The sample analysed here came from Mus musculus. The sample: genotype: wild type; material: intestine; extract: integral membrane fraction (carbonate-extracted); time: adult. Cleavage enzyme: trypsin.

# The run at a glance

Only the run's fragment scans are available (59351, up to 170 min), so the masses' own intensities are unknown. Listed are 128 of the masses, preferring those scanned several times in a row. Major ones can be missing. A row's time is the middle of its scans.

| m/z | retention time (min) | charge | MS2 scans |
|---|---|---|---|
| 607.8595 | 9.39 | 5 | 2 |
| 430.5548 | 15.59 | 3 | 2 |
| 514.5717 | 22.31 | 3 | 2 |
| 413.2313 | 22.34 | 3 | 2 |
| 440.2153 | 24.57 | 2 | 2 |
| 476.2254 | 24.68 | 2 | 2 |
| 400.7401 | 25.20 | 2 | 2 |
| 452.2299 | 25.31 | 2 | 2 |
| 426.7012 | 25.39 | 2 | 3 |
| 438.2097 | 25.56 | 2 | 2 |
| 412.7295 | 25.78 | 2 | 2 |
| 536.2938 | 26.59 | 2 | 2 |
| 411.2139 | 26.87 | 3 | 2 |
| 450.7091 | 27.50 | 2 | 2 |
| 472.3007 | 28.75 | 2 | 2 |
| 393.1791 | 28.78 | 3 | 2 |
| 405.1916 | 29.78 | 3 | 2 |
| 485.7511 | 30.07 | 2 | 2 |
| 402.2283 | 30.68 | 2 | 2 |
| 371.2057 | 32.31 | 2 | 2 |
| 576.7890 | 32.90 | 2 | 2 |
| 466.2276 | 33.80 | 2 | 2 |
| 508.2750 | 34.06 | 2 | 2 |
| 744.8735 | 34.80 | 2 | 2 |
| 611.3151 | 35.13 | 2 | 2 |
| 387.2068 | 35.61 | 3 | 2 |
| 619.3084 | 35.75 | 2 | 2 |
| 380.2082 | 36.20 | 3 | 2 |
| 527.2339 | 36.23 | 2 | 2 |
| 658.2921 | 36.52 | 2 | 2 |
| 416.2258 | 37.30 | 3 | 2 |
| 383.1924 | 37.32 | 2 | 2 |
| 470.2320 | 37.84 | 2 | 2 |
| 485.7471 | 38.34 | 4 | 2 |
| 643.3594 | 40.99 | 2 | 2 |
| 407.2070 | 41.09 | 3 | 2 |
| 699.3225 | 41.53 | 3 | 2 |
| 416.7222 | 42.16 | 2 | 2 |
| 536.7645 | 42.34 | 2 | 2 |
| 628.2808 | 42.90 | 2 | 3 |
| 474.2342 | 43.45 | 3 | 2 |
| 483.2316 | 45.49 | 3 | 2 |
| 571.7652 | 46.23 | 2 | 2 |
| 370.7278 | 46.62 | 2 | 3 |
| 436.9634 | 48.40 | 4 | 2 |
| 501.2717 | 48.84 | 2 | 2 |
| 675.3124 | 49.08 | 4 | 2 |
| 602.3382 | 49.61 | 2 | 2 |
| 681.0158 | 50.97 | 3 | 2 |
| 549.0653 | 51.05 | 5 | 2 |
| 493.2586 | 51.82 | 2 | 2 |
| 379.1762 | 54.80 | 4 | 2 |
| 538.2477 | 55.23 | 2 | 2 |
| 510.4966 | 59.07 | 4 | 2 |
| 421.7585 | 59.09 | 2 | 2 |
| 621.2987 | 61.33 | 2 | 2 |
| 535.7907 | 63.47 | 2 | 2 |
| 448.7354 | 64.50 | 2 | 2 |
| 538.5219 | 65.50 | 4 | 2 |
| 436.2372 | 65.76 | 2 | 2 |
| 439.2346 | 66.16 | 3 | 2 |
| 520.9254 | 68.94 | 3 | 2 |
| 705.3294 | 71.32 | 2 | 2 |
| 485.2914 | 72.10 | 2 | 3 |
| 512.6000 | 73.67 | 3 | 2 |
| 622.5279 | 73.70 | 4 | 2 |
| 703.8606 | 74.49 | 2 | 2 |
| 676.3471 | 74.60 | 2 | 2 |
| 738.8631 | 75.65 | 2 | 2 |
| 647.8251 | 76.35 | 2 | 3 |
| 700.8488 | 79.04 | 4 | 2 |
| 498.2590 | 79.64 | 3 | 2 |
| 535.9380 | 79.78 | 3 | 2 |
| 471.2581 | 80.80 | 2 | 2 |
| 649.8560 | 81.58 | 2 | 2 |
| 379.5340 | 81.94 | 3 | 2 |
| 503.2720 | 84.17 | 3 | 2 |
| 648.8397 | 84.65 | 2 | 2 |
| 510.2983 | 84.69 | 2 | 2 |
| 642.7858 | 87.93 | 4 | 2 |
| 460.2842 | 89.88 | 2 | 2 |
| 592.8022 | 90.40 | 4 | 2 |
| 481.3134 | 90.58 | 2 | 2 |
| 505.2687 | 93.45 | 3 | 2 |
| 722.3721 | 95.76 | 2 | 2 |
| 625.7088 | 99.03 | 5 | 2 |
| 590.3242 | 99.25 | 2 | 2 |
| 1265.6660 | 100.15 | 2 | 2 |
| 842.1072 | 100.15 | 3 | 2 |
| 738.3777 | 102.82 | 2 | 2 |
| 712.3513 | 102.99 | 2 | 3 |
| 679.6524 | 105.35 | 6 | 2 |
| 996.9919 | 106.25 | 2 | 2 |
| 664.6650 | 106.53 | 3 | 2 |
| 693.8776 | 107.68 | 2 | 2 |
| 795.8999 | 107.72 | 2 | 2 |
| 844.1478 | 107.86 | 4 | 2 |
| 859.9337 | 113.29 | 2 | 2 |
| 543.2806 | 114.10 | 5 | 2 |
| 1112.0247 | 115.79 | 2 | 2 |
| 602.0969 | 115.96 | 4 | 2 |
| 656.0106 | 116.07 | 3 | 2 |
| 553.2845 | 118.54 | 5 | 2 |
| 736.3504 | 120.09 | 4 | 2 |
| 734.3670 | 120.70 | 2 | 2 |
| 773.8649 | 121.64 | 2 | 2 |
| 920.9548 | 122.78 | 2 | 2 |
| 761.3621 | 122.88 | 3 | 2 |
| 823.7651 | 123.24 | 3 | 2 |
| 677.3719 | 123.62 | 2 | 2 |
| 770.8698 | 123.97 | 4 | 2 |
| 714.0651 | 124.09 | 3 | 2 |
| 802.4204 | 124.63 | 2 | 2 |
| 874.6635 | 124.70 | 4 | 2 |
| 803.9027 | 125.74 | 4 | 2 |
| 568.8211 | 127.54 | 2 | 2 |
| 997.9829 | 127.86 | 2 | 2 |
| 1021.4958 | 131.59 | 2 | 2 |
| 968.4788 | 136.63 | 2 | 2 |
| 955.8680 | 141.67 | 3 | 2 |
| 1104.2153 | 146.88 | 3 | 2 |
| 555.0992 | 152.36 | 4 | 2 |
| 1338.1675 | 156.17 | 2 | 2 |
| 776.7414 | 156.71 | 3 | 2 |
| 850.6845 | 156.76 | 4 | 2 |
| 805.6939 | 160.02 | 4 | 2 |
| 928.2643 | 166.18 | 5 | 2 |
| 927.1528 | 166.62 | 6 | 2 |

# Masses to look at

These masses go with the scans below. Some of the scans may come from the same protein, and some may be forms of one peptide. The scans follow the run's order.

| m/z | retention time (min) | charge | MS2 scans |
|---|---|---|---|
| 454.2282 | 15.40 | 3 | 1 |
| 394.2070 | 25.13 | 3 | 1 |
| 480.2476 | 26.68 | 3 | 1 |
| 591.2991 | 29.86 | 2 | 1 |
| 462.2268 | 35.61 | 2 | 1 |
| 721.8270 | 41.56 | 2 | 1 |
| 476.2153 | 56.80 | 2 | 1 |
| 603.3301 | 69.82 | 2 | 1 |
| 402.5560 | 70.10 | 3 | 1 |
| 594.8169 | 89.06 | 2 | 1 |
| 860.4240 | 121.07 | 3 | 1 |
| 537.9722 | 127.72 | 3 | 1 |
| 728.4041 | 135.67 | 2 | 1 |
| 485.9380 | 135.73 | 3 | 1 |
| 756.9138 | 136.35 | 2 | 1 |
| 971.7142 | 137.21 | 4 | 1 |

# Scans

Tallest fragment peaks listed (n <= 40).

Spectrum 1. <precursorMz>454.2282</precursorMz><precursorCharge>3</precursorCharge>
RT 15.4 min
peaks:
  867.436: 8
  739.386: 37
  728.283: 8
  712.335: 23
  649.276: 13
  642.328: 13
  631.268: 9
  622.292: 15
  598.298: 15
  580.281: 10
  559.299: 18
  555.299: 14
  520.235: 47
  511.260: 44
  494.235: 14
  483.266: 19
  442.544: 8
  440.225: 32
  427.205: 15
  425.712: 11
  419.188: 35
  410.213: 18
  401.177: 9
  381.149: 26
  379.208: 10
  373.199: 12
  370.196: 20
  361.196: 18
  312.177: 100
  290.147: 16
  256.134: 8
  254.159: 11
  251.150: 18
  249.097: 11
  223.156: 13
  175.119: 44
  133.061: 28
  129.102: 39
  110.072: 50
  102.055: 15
Top candidate: DQHLQPSKDHR
Probability: 99%
Protein: Semaphorin-4A (Sema4a, Q62178)
Peak annotations: y1 175.119, y2 312.177, y3 427.205, y4 555.299, y5 642.328, y6 739.386, y6(2+) 370.196, y7 867.436, y9(2+) 559.299, y9(3+) 373.199, b3 381.149, b4 494.235, b5 622.292, y6-H2O(2+) 361.196, y7-NH3(2+) 425.712, HL-CO internal 223.156, HL internal 251.150, QHL internal 379.208, immonium H 110.072
Looks chimeric with: RPEGASNETERD, charge 3, m/z 454.21; its peaks: b2 254.159, y2 290.147, y3 419.188, b4 440.225, b5 511.260, y4 520.235, b6 598.298, y5 649.276, b7 712.335

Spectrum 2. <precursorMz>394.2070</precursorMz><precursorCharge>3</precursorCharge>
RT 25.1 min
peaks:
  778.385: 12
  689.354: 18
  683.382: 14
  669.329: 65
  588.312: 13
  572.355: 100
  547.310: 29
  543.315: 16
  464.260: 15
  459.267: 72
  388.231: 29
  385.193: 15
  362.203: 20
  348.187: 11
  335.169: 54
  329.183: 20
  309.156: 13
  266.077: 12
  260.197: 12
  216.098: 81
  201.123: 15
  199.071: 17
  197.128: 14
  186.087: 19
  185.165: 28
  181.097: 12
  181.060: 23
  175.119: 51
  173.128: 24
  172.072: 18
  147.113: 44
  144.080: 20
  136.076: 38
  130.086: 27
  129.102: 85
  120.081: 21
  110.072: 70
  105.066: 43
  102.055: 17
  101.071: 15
Top candidate: NGQLVPSHSNK
Probability: 90%
Protein: H2-M beta1 (H2-DMb1, Q31094)
Peak annotations: y1 147.113, y3 348.187, y6 669.329, y6(2+) 335.169, b2 172.072, y1-H2O 129.102, y1-NH3 130.086, immonium Q 101.071, immonium H 110.072

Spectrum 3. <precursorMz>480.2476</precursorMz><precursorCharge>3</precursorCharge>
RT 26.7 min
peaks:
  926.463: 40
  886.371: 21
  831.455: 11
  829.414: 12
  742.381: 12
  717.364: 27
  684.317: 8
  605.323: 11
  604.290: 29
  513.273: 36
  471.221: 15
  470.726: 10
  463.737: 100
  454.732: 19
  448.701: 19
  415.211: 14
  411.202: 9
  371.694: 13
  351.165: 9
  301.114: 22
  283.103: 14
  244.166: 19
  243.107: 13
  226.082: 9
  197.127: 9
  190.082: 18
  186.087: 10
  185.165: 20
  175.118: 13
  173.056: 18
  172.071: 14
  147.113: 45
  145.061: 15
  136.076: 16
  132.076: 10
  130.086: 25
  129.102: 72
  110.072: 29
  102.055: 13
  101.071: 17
Top candidate: N[Deamidated]GQLVPSHSNKEK
Probability: 90%
Protein: H2-M beta1 (H2-DMb1, Q31094)
Peak annotations: y1 147.113, y5 605.323, y6 742.381, y6(2+) 371.694, y7 829.414, y7(2+) 415.211, y8 926.463, y8(2+) 463.737, b2 173.056, b3 301.114, y1-H2O 129.102, y1-NH3 130.086, y8-H2O(2+) 454.732, b3-H2O 283.103, a2 145.061, GQ internal 186.087, VP internal 197.127, immonium Q 101.071, immonium E 102.055, immonium H 110.072

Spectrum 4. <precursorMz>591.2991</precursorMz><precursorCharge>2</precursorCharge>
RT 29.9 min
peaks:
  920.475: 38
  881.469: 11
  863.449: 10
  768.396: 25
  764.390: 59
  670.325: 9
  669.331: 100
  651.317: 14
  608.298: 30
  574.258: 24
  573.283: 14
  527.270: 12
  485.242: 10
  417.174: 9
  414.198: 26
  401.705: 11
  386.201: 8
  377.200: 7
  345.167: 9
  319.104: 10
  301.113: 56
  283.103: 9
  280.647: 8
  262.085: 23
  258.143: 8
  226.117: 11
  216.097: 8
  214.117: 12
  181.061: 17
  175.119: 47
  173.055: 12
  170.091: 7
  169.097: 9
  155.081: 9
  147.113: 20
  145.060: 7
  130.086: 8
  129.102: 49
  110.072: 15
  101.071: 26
Against scan 2, the neutral mass is about 0.98 Da heavier. Shared peaks include scan 2's y1 and y6. Moved by the same mass: scan 2's b2 to 173.055.
Top candidate: N[Deamidated]GQLVPSHSNK
Probability: 98%
Protein: H2-M beta1 (H2-DMb1, Q31094)
Peak annotations: y1 147.113, y4 485.242, y6 669.331, y7 768.396, y8 881.469, b2 173.055, b3 301.113, b4 414.198, y1-H2O 129.102, y1-NH3 130.086, y6-H2O 651.317, b3-H2O 283.103, a2 145.060, a4 386.201, immonium Q 101.071, immonium H 110.072

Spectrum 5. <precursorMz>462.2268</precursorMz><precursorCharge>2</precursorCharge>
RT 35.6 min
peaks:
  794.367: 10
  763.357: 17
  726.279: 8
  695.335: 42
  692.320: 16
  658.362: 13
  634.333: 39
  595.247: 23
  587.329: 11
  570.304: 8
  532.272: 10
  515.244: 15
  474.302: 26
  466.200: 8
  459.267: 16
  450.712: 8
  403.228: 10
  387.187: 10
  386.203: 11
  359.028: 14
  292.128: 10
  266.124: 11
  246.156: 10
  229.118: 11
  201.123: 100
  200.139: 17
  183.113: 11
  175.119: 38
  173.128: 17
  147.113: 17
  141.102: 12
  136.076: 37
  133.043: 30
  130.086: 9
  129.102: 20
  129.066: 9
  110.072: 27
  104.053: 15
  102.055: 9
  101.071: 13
Top candidate: DLYQQEK
Probability: 90%
Protein: Calcium-transporting ATPase type 2C member 1 (Atp2c1, Q80XR2)
Peak annotations: y1 147.113, y4 532.272, y5 695.335, b2 229.118, y1-H2O 129.102, y1-NH3 130.086, y3-H2O 386.203, y3-NH3 387.187, y4-NH3 515.244, a2 201.123, immonium Q 101.071, immonium E 102.055, immonium Y 136.076
Looks chimeric with: HQEAEMAQNAVR, charge 3, m/z 461.89; its peaks: y1 175.119, b2 266.124, y4 459.267, y5 587.329, b5 595.247, y6 658.362

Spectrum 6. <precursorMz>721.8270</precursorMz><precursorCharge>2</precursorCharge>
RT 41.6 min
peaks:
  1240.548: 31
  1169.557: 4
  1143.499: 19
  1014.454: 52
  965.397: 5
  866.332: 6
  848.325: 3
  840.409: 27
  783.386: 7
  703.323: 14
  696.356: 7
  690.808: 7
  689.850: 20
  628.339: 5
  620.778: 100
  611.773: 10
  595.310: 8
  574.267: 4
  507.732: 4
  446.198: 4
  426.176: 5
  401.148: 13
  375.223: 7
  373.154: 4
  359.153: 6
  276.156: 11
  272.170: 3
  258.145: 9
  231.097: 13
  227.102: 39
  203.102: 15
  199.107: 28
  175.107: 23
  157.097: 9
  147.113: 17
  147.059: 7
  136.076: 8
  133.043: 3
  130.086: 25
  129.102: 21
Top candidate: TTPEC[Propionamide]GSTGYVEK
Probability: 90%
Protein: Protein JTB (Jtb, O88824)
Peak annotations: y1 147.113, y2 276.156, y3 375.223, y5 595.310, y6 696.356, y7 783.386, y8 840.409, y9 1014.454, y9(2+) 507.732, y10 1143.499, y11 1240.548, y11(2+) 620.778, b2 203.102, y1-H2O 129.102, y1-NH3 130.086, y2-H2O 258.145, y11-H2O(2+) 611.773, a2 175.107, TP internal 199.107, PE internal 227.102, PEC[Propionamide] internal 401.148, immonium Y 136.076

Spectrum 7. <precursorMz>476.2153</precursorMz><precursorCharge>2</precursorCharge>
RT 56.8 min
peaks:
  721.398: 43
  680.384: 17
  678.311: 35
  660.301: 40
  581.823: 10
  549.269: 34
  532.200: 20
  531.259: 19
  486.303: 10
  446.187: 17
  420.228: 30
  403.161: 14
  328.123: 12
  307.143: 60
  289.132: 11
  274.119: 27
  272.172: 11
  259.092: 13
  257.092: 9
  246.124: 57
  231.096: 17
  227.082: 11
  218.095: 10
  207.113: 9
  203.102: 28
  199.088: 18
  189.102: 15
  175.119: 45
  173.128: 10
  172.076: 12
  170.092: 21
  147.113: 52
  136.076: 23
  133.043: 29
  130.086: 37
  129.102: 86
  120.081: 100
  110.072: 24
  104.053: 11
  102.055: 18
Top candidate: unknown

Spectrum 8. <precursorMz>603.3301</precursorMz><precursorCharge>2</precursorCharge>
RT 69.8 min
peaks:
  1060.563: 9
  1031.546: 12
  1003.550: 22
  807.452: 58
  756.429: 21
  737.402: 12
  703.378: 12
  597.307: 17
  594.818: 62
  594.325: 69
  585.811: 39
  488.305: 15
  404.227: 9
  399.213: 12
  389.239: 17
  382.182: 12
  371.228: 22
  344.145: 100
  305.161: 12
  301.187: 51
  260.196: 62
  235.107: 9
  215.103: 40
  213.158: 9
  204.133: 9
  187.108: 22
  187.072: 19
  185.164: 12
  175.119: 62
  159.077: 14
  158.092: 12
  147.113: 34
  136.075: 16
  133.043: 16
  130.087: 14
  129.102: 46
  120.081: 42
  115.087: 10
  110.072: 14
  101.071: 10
Top candidate: QGGRPIQFFR
Probability: 90%
Protein: 2-acylglycerol O-acyltransferase 2 (Mogat2, Q80W94)
Peak annotations: y1 175.119, y4 597.307, y6 807.452, y6(2+) 404.227, b4 399.213, b7 737.402, b9 1031.546, y2-NH3 305.161, y8-NH3 1003.550, y9-NH3 1060.563, b4-NH3 382.182, a1 101.071, a2 158.092, prec-H2O(2+) 594.325, prec-NH3(2+) 594.818, immonium F 120.081

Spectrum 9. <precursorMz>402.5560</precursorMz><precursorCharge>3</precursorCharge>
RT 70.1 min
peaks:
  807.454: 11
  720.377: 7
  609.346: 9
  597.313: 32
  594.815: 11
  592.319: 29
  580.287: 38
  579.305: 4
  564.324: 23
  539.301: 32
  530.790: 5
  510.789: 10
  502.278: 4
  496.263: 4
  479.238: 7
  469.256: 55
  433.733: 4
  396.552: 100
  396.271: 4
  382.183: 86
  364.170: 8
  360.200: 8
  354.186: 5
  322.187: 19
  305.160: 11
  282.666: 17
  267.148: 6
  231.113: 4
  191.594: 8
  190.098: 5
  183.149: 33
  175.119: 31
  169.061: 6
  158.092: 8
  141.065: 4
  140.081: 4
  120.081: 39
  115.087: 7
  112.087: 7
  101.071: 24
The same neutral mass as scan 8, in a different charge state and at about the same time. Shared peaks include scan 8's y1, y4 and y6.
Top candidate: QGGRPIQFFR
Probability: 99%
Protein: 2-acylglycerol O-acyltransferase 2 (Mogat2, Q80W94)
Peak annotations: y1 175.119, y2 322.187, y3 469.256, y4 597.313, y6 807.454, y8(2+) 510.789, y9(2+) 539.301, b5 496.263, b6 609.346, y2-NH3 305.160, y4-H2O 579.305, y4-NH3 580.287, y8-NH3(2+) 502.278, y9-NH3(2+) 530.790, b2-NH3 169.061, b4-NH3 382.183, b4-NH3(2+) 191.594, b5-NH3 479.238, b6-NH3 592.319, b7-NH3 720.377, b7-H2O(2+) 360.200, b8-H2O(2+) 433.733, a1 101.071, a2 158.092, prec-H2O(3+) 396.552, immonium R-NH3 112.087, immonium F 120.081

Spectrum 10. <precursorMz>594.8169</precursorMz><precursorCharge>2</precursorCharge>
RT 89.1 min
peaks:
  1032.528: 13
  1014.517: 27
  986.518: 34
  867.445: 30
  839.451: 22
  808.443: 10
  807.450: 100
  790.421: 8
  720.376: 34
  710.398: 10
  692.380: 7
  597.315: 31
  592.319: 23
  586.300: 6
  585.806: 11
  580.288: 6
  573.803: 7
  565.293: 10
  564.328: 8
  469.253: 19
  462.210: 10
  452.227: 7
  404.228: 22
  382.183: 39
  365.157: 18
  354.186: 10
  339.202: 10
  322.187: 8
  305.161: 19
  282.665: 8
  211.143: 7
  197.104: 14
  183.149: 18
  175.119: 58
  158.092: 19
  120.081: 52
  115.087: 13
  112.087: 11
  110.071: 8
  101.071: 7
Against scan 8, the neutral mass is about 17.03 Da lighter. The peaks in common include that scan's y1, y4, y6 and y6(2+). Moved by the same mass: scan 8's b4 to 382.183, b7 to 720.376, b9 to 1014.517.
Top candidate: [Gln->pyro-Glu]-QGGRPIQFFR
Probability: 99%
Protein: 2-acylglycerol O-acyltransferase 2 (Mogat2, Q80W94)
Peak annotations: y1 175.119, y2 322.187, y3 469.253, y4 597.315, y5 710.398, y6 807.450, y6(2+) 404.228, b4 382.183, b6 592.319, b7 720.376, b8 867.445, b9 1014.517, y1-NH3 158.092, y2-NH3 305.161, y3-NH3 452.227, y4-NH3 580.288, y6-NH3 790.421, b4-NH3 365.157, b5-NH3 462.210, a4 354.186, a6 564.328, a7 692.380, a8 839.451, a9 986.518, prec-H2O(2+) 585.806, prec-NH3(2+) 586.300, PI-CO internal 183.149, PI internal 211.143, PIQ internal 339.202, immonium Q 101.071, immonium R-NH3 112.087, immonium F 120.081

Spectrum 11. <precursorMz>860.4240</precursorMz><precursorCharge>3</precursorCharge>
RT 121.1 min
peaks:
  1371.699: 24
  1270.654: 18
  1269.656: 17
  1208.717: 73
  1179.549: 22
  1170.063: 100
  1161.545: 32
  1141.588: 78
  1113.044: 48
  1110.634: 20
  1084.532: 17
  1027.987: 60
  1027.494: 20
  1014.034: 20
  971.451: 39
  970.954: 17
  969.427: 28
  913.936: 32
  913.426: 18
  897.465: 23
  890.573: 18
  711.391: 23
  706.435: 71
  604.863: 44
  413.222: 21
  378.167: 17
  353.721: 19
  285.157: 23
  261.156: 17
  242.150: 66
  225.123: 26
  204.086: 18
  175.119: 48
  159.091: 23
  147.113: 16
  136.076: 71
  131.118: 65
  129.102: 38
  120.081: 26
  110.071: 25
Top candidate: LQNGLLDC[Carbamidomethyl]ASHTQPFWNALTHR
Probability: 90%
Protein: H2-M beta1 (H2-DMb1, Q31094)
Peak annotations: y1 175.119, y6 711.391, y7 897.465, y9 1141.588, y10 1269.656, y15(2+) 913.426, y16(2+) 970.954, b2 242.150, b4 413.222, b18(2+) 1027.494, b2-NH3 225.123, NGL internal 285.157, immonium H 110.071, immonium F 120.081, immonium W 159.091, y15(2+) 13C 913.936, y10 13C 1270.654

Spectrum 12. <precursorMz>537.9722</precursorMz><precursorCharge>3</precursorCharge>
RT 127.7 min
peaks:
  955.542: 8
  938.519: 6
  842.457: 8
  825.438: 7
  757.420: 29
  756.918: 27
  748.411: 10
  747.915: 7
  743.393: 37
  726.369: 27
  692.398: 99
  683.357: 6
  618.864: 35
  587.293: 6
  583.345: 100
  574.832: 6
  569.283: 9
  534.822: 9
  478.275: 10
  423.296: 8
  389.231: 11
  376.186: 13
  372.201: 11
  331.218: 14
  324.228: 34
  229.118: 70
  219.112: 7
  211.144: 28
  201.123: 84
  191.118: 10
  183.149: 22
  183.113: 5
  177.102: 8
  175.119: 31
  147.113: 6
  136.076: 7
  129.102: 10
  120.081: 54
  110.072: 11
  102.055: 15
Top candidate: VEFAPLLVPWERR
Probability: 99%
Protein: 2-acylglycerol O-acyltransferase 2 (Mogat2, Q80W94)
Peak annotations: y1 175.119, y2 331.218, y5 743.393, y5(2+) 372.201, y6 842.457, y7 955.542, y7(2+) 478.275, y8(2+) 534.822, y9(2+) 583.345, y10(2+) 618.864, y11(2+) 692.398, y12(2+) 756.918, b2 229.118, b3 376.186, y5-NH3 726.369, y6-NH3 825.438, y7-NH3 938.519, y9-NH3(2+) 574.832, y12-H2O(2+) 747.915, y12-NH3(2+) 748.411, a2 201.123, PL-CO internal 183.149, FA-CO internal 191.118, PL internal 211.144, FA internal 219.112, PLL internal 324.228, PLLV internal 423.296, PWER internal 569.283, immonium E 102.055, immonium F 120.081, y12(2+) 13C 757.420

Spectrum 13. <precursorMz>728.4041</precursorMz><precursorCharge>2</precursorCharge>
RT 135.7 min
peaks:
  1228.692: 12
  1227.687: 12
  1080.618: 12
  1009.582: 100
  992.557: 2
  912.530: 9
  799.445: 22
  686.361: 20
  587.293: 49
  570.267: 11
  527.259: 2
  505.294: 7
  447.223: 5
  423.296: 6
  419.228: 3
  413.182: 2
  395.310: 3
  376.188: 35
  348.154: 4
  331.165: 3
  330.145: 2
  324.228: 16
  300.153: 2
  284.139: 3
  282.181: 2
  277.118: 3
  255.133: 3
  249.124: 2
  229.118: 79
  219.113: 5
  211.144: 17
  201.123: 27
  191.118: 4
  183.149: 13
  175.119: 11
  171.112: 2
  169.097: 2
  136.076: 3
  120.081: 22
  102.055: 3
Compared with scan 12, the neutral mass is about 156.10 Da lighter. Shared peaks include that scan's b2, b3 and y1. Shifted by that mass, divided by the ion's charge: that scan's y5 to 587.293 (y4 here), y6 to 686.361 (y5 here), y7 to 799.445 (y6 here), y9(2+) to 505.294 (y8(2+) here).
Top candidate: VEFAPLLVPWER
Probability: 99%
Protein: 2-acylglycerol O-acyltransferase 2 (Mogat2, Q80W94)
Peak annotations: y1 175.119, y4 587.293, y5 686.361, y6 799.445, y7 912.530, y8 1009.582, y8(2+) 505.294, y9 1080.618, y10 1227.687, b2 229.118, b3 376.188, b4 447.223, y4-NH3 570.267, y8-NH3 992.557, a2 201.123, a4 419.228, AP internal 169.097, PL-CO internal 183.149, FA-CO internal 191.118, PL internal 211.144, FA internal 219.113, EF-CO internal 249.124, EF internal 277.118, APL internal 282.181, PW internal 284.139, PLL internal 324.228, EFA-H2O internal 330.145, EFA internal 348.154, PWE internal 413.182, PLLV internal 423.296, immonium E 102.055, immonium F 120.081, y10 13C 1228.692

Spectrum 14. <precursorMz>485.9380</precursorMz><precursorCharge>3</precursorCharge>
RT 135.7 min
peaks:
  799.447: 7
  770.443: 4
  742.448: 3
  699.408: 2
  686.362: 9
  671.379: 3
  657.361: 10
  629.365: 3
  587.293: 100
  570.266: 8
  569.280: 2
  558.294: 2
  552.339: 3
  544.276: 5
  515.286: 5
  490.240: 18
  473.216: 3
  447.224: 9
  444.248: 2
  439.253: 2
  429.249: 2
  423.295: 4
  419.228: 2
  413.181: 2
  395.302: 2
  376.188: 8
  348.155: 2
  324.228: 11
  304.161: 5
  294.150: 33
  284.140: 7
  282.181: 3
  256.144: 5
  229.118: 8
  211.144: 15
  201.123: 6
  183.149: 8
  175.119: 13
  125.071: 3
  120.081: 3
The same neutral mass as scan 13, at another charge and at about the same time. Shared peaks include that scan's b2, b3, b4, y1, y4, y5 and y6.
Top candidate: VEFAPLLVPWER
Probability: 99%
Protein: 2-acylglycerol O-acyltransferase 2 (Mogat2, Q80W94)
Peak annotations: y1 175.119, y2 304.161, y3 490.240, y4 587.293, y4(2+) 294.150, y5 686.362, y6 799.447, b2 229.118, b3 376.188, b4 447.224, b5 544.276, b6 657.361, b7 770.443, y3-NH3 473.216, y4-H2O 569.280, y4-NH3 570.266, a2 201.123, a4 419.228, a6 629.365, a7 742.448, PL-CO internal 183.149, PL internal 211.144, PW-CO internal 256.144, APL internal 282.181, PW internal 284.140, PLL internal 324.228, EFA internal 348.155, PWE internal 413.181, PLLV internal 423.295, FAPL internal 429.249, immonium F 120.081

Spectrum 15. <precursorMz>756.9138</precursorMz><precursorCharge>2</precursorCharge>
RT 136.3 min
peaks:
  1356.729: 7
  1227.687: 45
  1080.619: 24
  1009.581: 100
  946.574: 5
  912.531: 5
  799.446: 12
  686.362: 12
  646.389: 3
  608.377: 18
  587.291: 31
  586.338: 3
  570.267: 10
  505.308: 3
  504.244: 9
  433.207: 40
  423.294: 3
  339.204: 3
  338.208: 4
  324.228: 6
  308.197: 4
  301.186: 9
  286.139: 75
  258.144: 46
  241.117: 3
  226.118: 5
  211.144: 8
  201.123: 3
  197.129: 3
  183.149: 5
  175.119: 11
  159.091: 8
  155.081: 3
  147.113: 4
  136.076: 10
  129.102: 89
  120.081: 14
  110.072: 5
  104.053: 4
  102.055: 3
Relative to scan 13, this peptide measures about 57.02 Da heavier. The peaks in common include that scan's y1, y4, y5, y6, y7, y8, y9 and y10. Shifted by that mass: that scan's b2 to 286.139, b3 to 433.207, b4 to 504.244.
Top candidate: [Carbamidomethyl]-VEFAPLLVPWER
Probability: 80%
Lower-ranked matches: something else, 20%
Protein: 2-acylglycerol O-acyltransferase 2 (Mogat2, Q80W94), if the peptide is right
Peak annotations: y1 175.119, y4 587.291, y5 686.362, y6 799.446, y7 912.531, y8 1009.581, y9 1080.619, y10 1227.687, y11 1356.729, b2 286.139, b3 433.207, b4 504.244, y4-NH3 570.267, a1 129.102, a2 258.144, PL-CO internal 183.149, VP internal 197.129, PL internal 211.144, PLL internal 324.228, PLLV internal 423.294, immonium E 102.055, immonium F 120.081, immonium W 159.091

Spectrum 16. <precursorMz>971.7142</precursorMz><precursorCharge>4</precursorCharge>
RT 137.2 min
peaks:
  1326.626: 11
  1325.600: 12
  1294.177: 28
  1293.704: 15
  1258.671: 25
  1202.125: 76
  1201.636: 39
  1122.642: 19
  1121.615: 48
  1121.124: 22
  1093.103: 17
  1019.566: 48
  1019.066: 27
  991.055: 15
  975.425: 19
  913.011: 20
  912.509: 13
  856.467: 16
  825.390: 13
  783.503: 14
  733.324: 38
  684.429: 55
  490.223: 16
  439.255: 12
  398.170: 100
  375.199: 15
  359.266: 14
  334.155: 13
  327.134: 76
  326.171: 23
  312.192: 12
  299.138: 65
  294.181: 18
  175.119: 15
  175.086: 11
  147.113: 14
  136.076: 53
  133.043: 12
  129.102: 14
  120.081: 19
Top candidate: no reliable match

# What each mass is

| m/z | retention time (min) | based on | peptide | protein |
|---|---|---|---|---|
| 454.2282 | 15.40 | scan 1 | DQHLQPSKDHR | Sema4a |
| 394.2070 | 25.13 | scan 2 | NGQLVPSHSNK | H2-DMb1 |
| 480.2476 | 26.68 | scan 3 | N[Deamidated]GQLVPSHSNKEK | H2-DMb1 |
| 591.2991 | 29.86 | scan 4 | N[Deamidated]GQLVPSHSNK | H2-DMb1 |
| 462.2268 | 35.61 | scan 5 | DLYQQEK | Atp2c1 |
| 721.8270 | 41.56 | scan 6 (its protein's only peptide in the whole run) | TTPEC[Propionamide]GSTGYVEK | Jtb (rests on one peptide) |
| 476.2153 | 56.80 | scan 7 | unknown | - |
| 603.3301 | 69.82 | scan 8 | QGGRPIQFFR | Mogat2 |
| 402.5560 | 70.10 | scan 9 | QGGRPIQFFR | Mogat2 |
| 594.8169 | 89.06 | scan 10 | [Gln->pyro-Glu]-QGGRPIQFFR | Mogat2 |
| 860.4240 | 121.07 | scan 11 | LQNGLLDC[Carbamidomethyl]ASHTQPFWNALTHR | H2-DMb1 |
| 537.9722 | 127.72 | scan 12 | VEFAPLLVPWERR | Mogat2 |
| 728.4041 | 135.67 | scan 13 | VEFAPLLVPWER | Mogat2 |
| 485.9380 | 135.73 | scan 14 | VEFAPLLVPWER | Mogat2 |
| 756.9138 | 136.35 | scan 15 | [Carbamidomethyl]-VEFAPLLVPWER (uncertain) | Mogat2, if the peptide is right |
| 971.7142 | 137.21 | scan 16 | unknown | - |

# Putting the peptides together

- Scans 2, 3, 4 and 11: 3 peptides of H2-M beta1 (H2-DMb1, Q31094). These scans cover residues 90-111 and 152-164 of its 261 residues.
- Scans 8, 9, 10, 12, 13 and 14: 3 peptides of 2-acylglycerol O-acyltransferase 2 (Mogat2, Q80W94). These scans cover residues 2-14 and 66-75 of its 334 residues. Scan 15 may belong here too.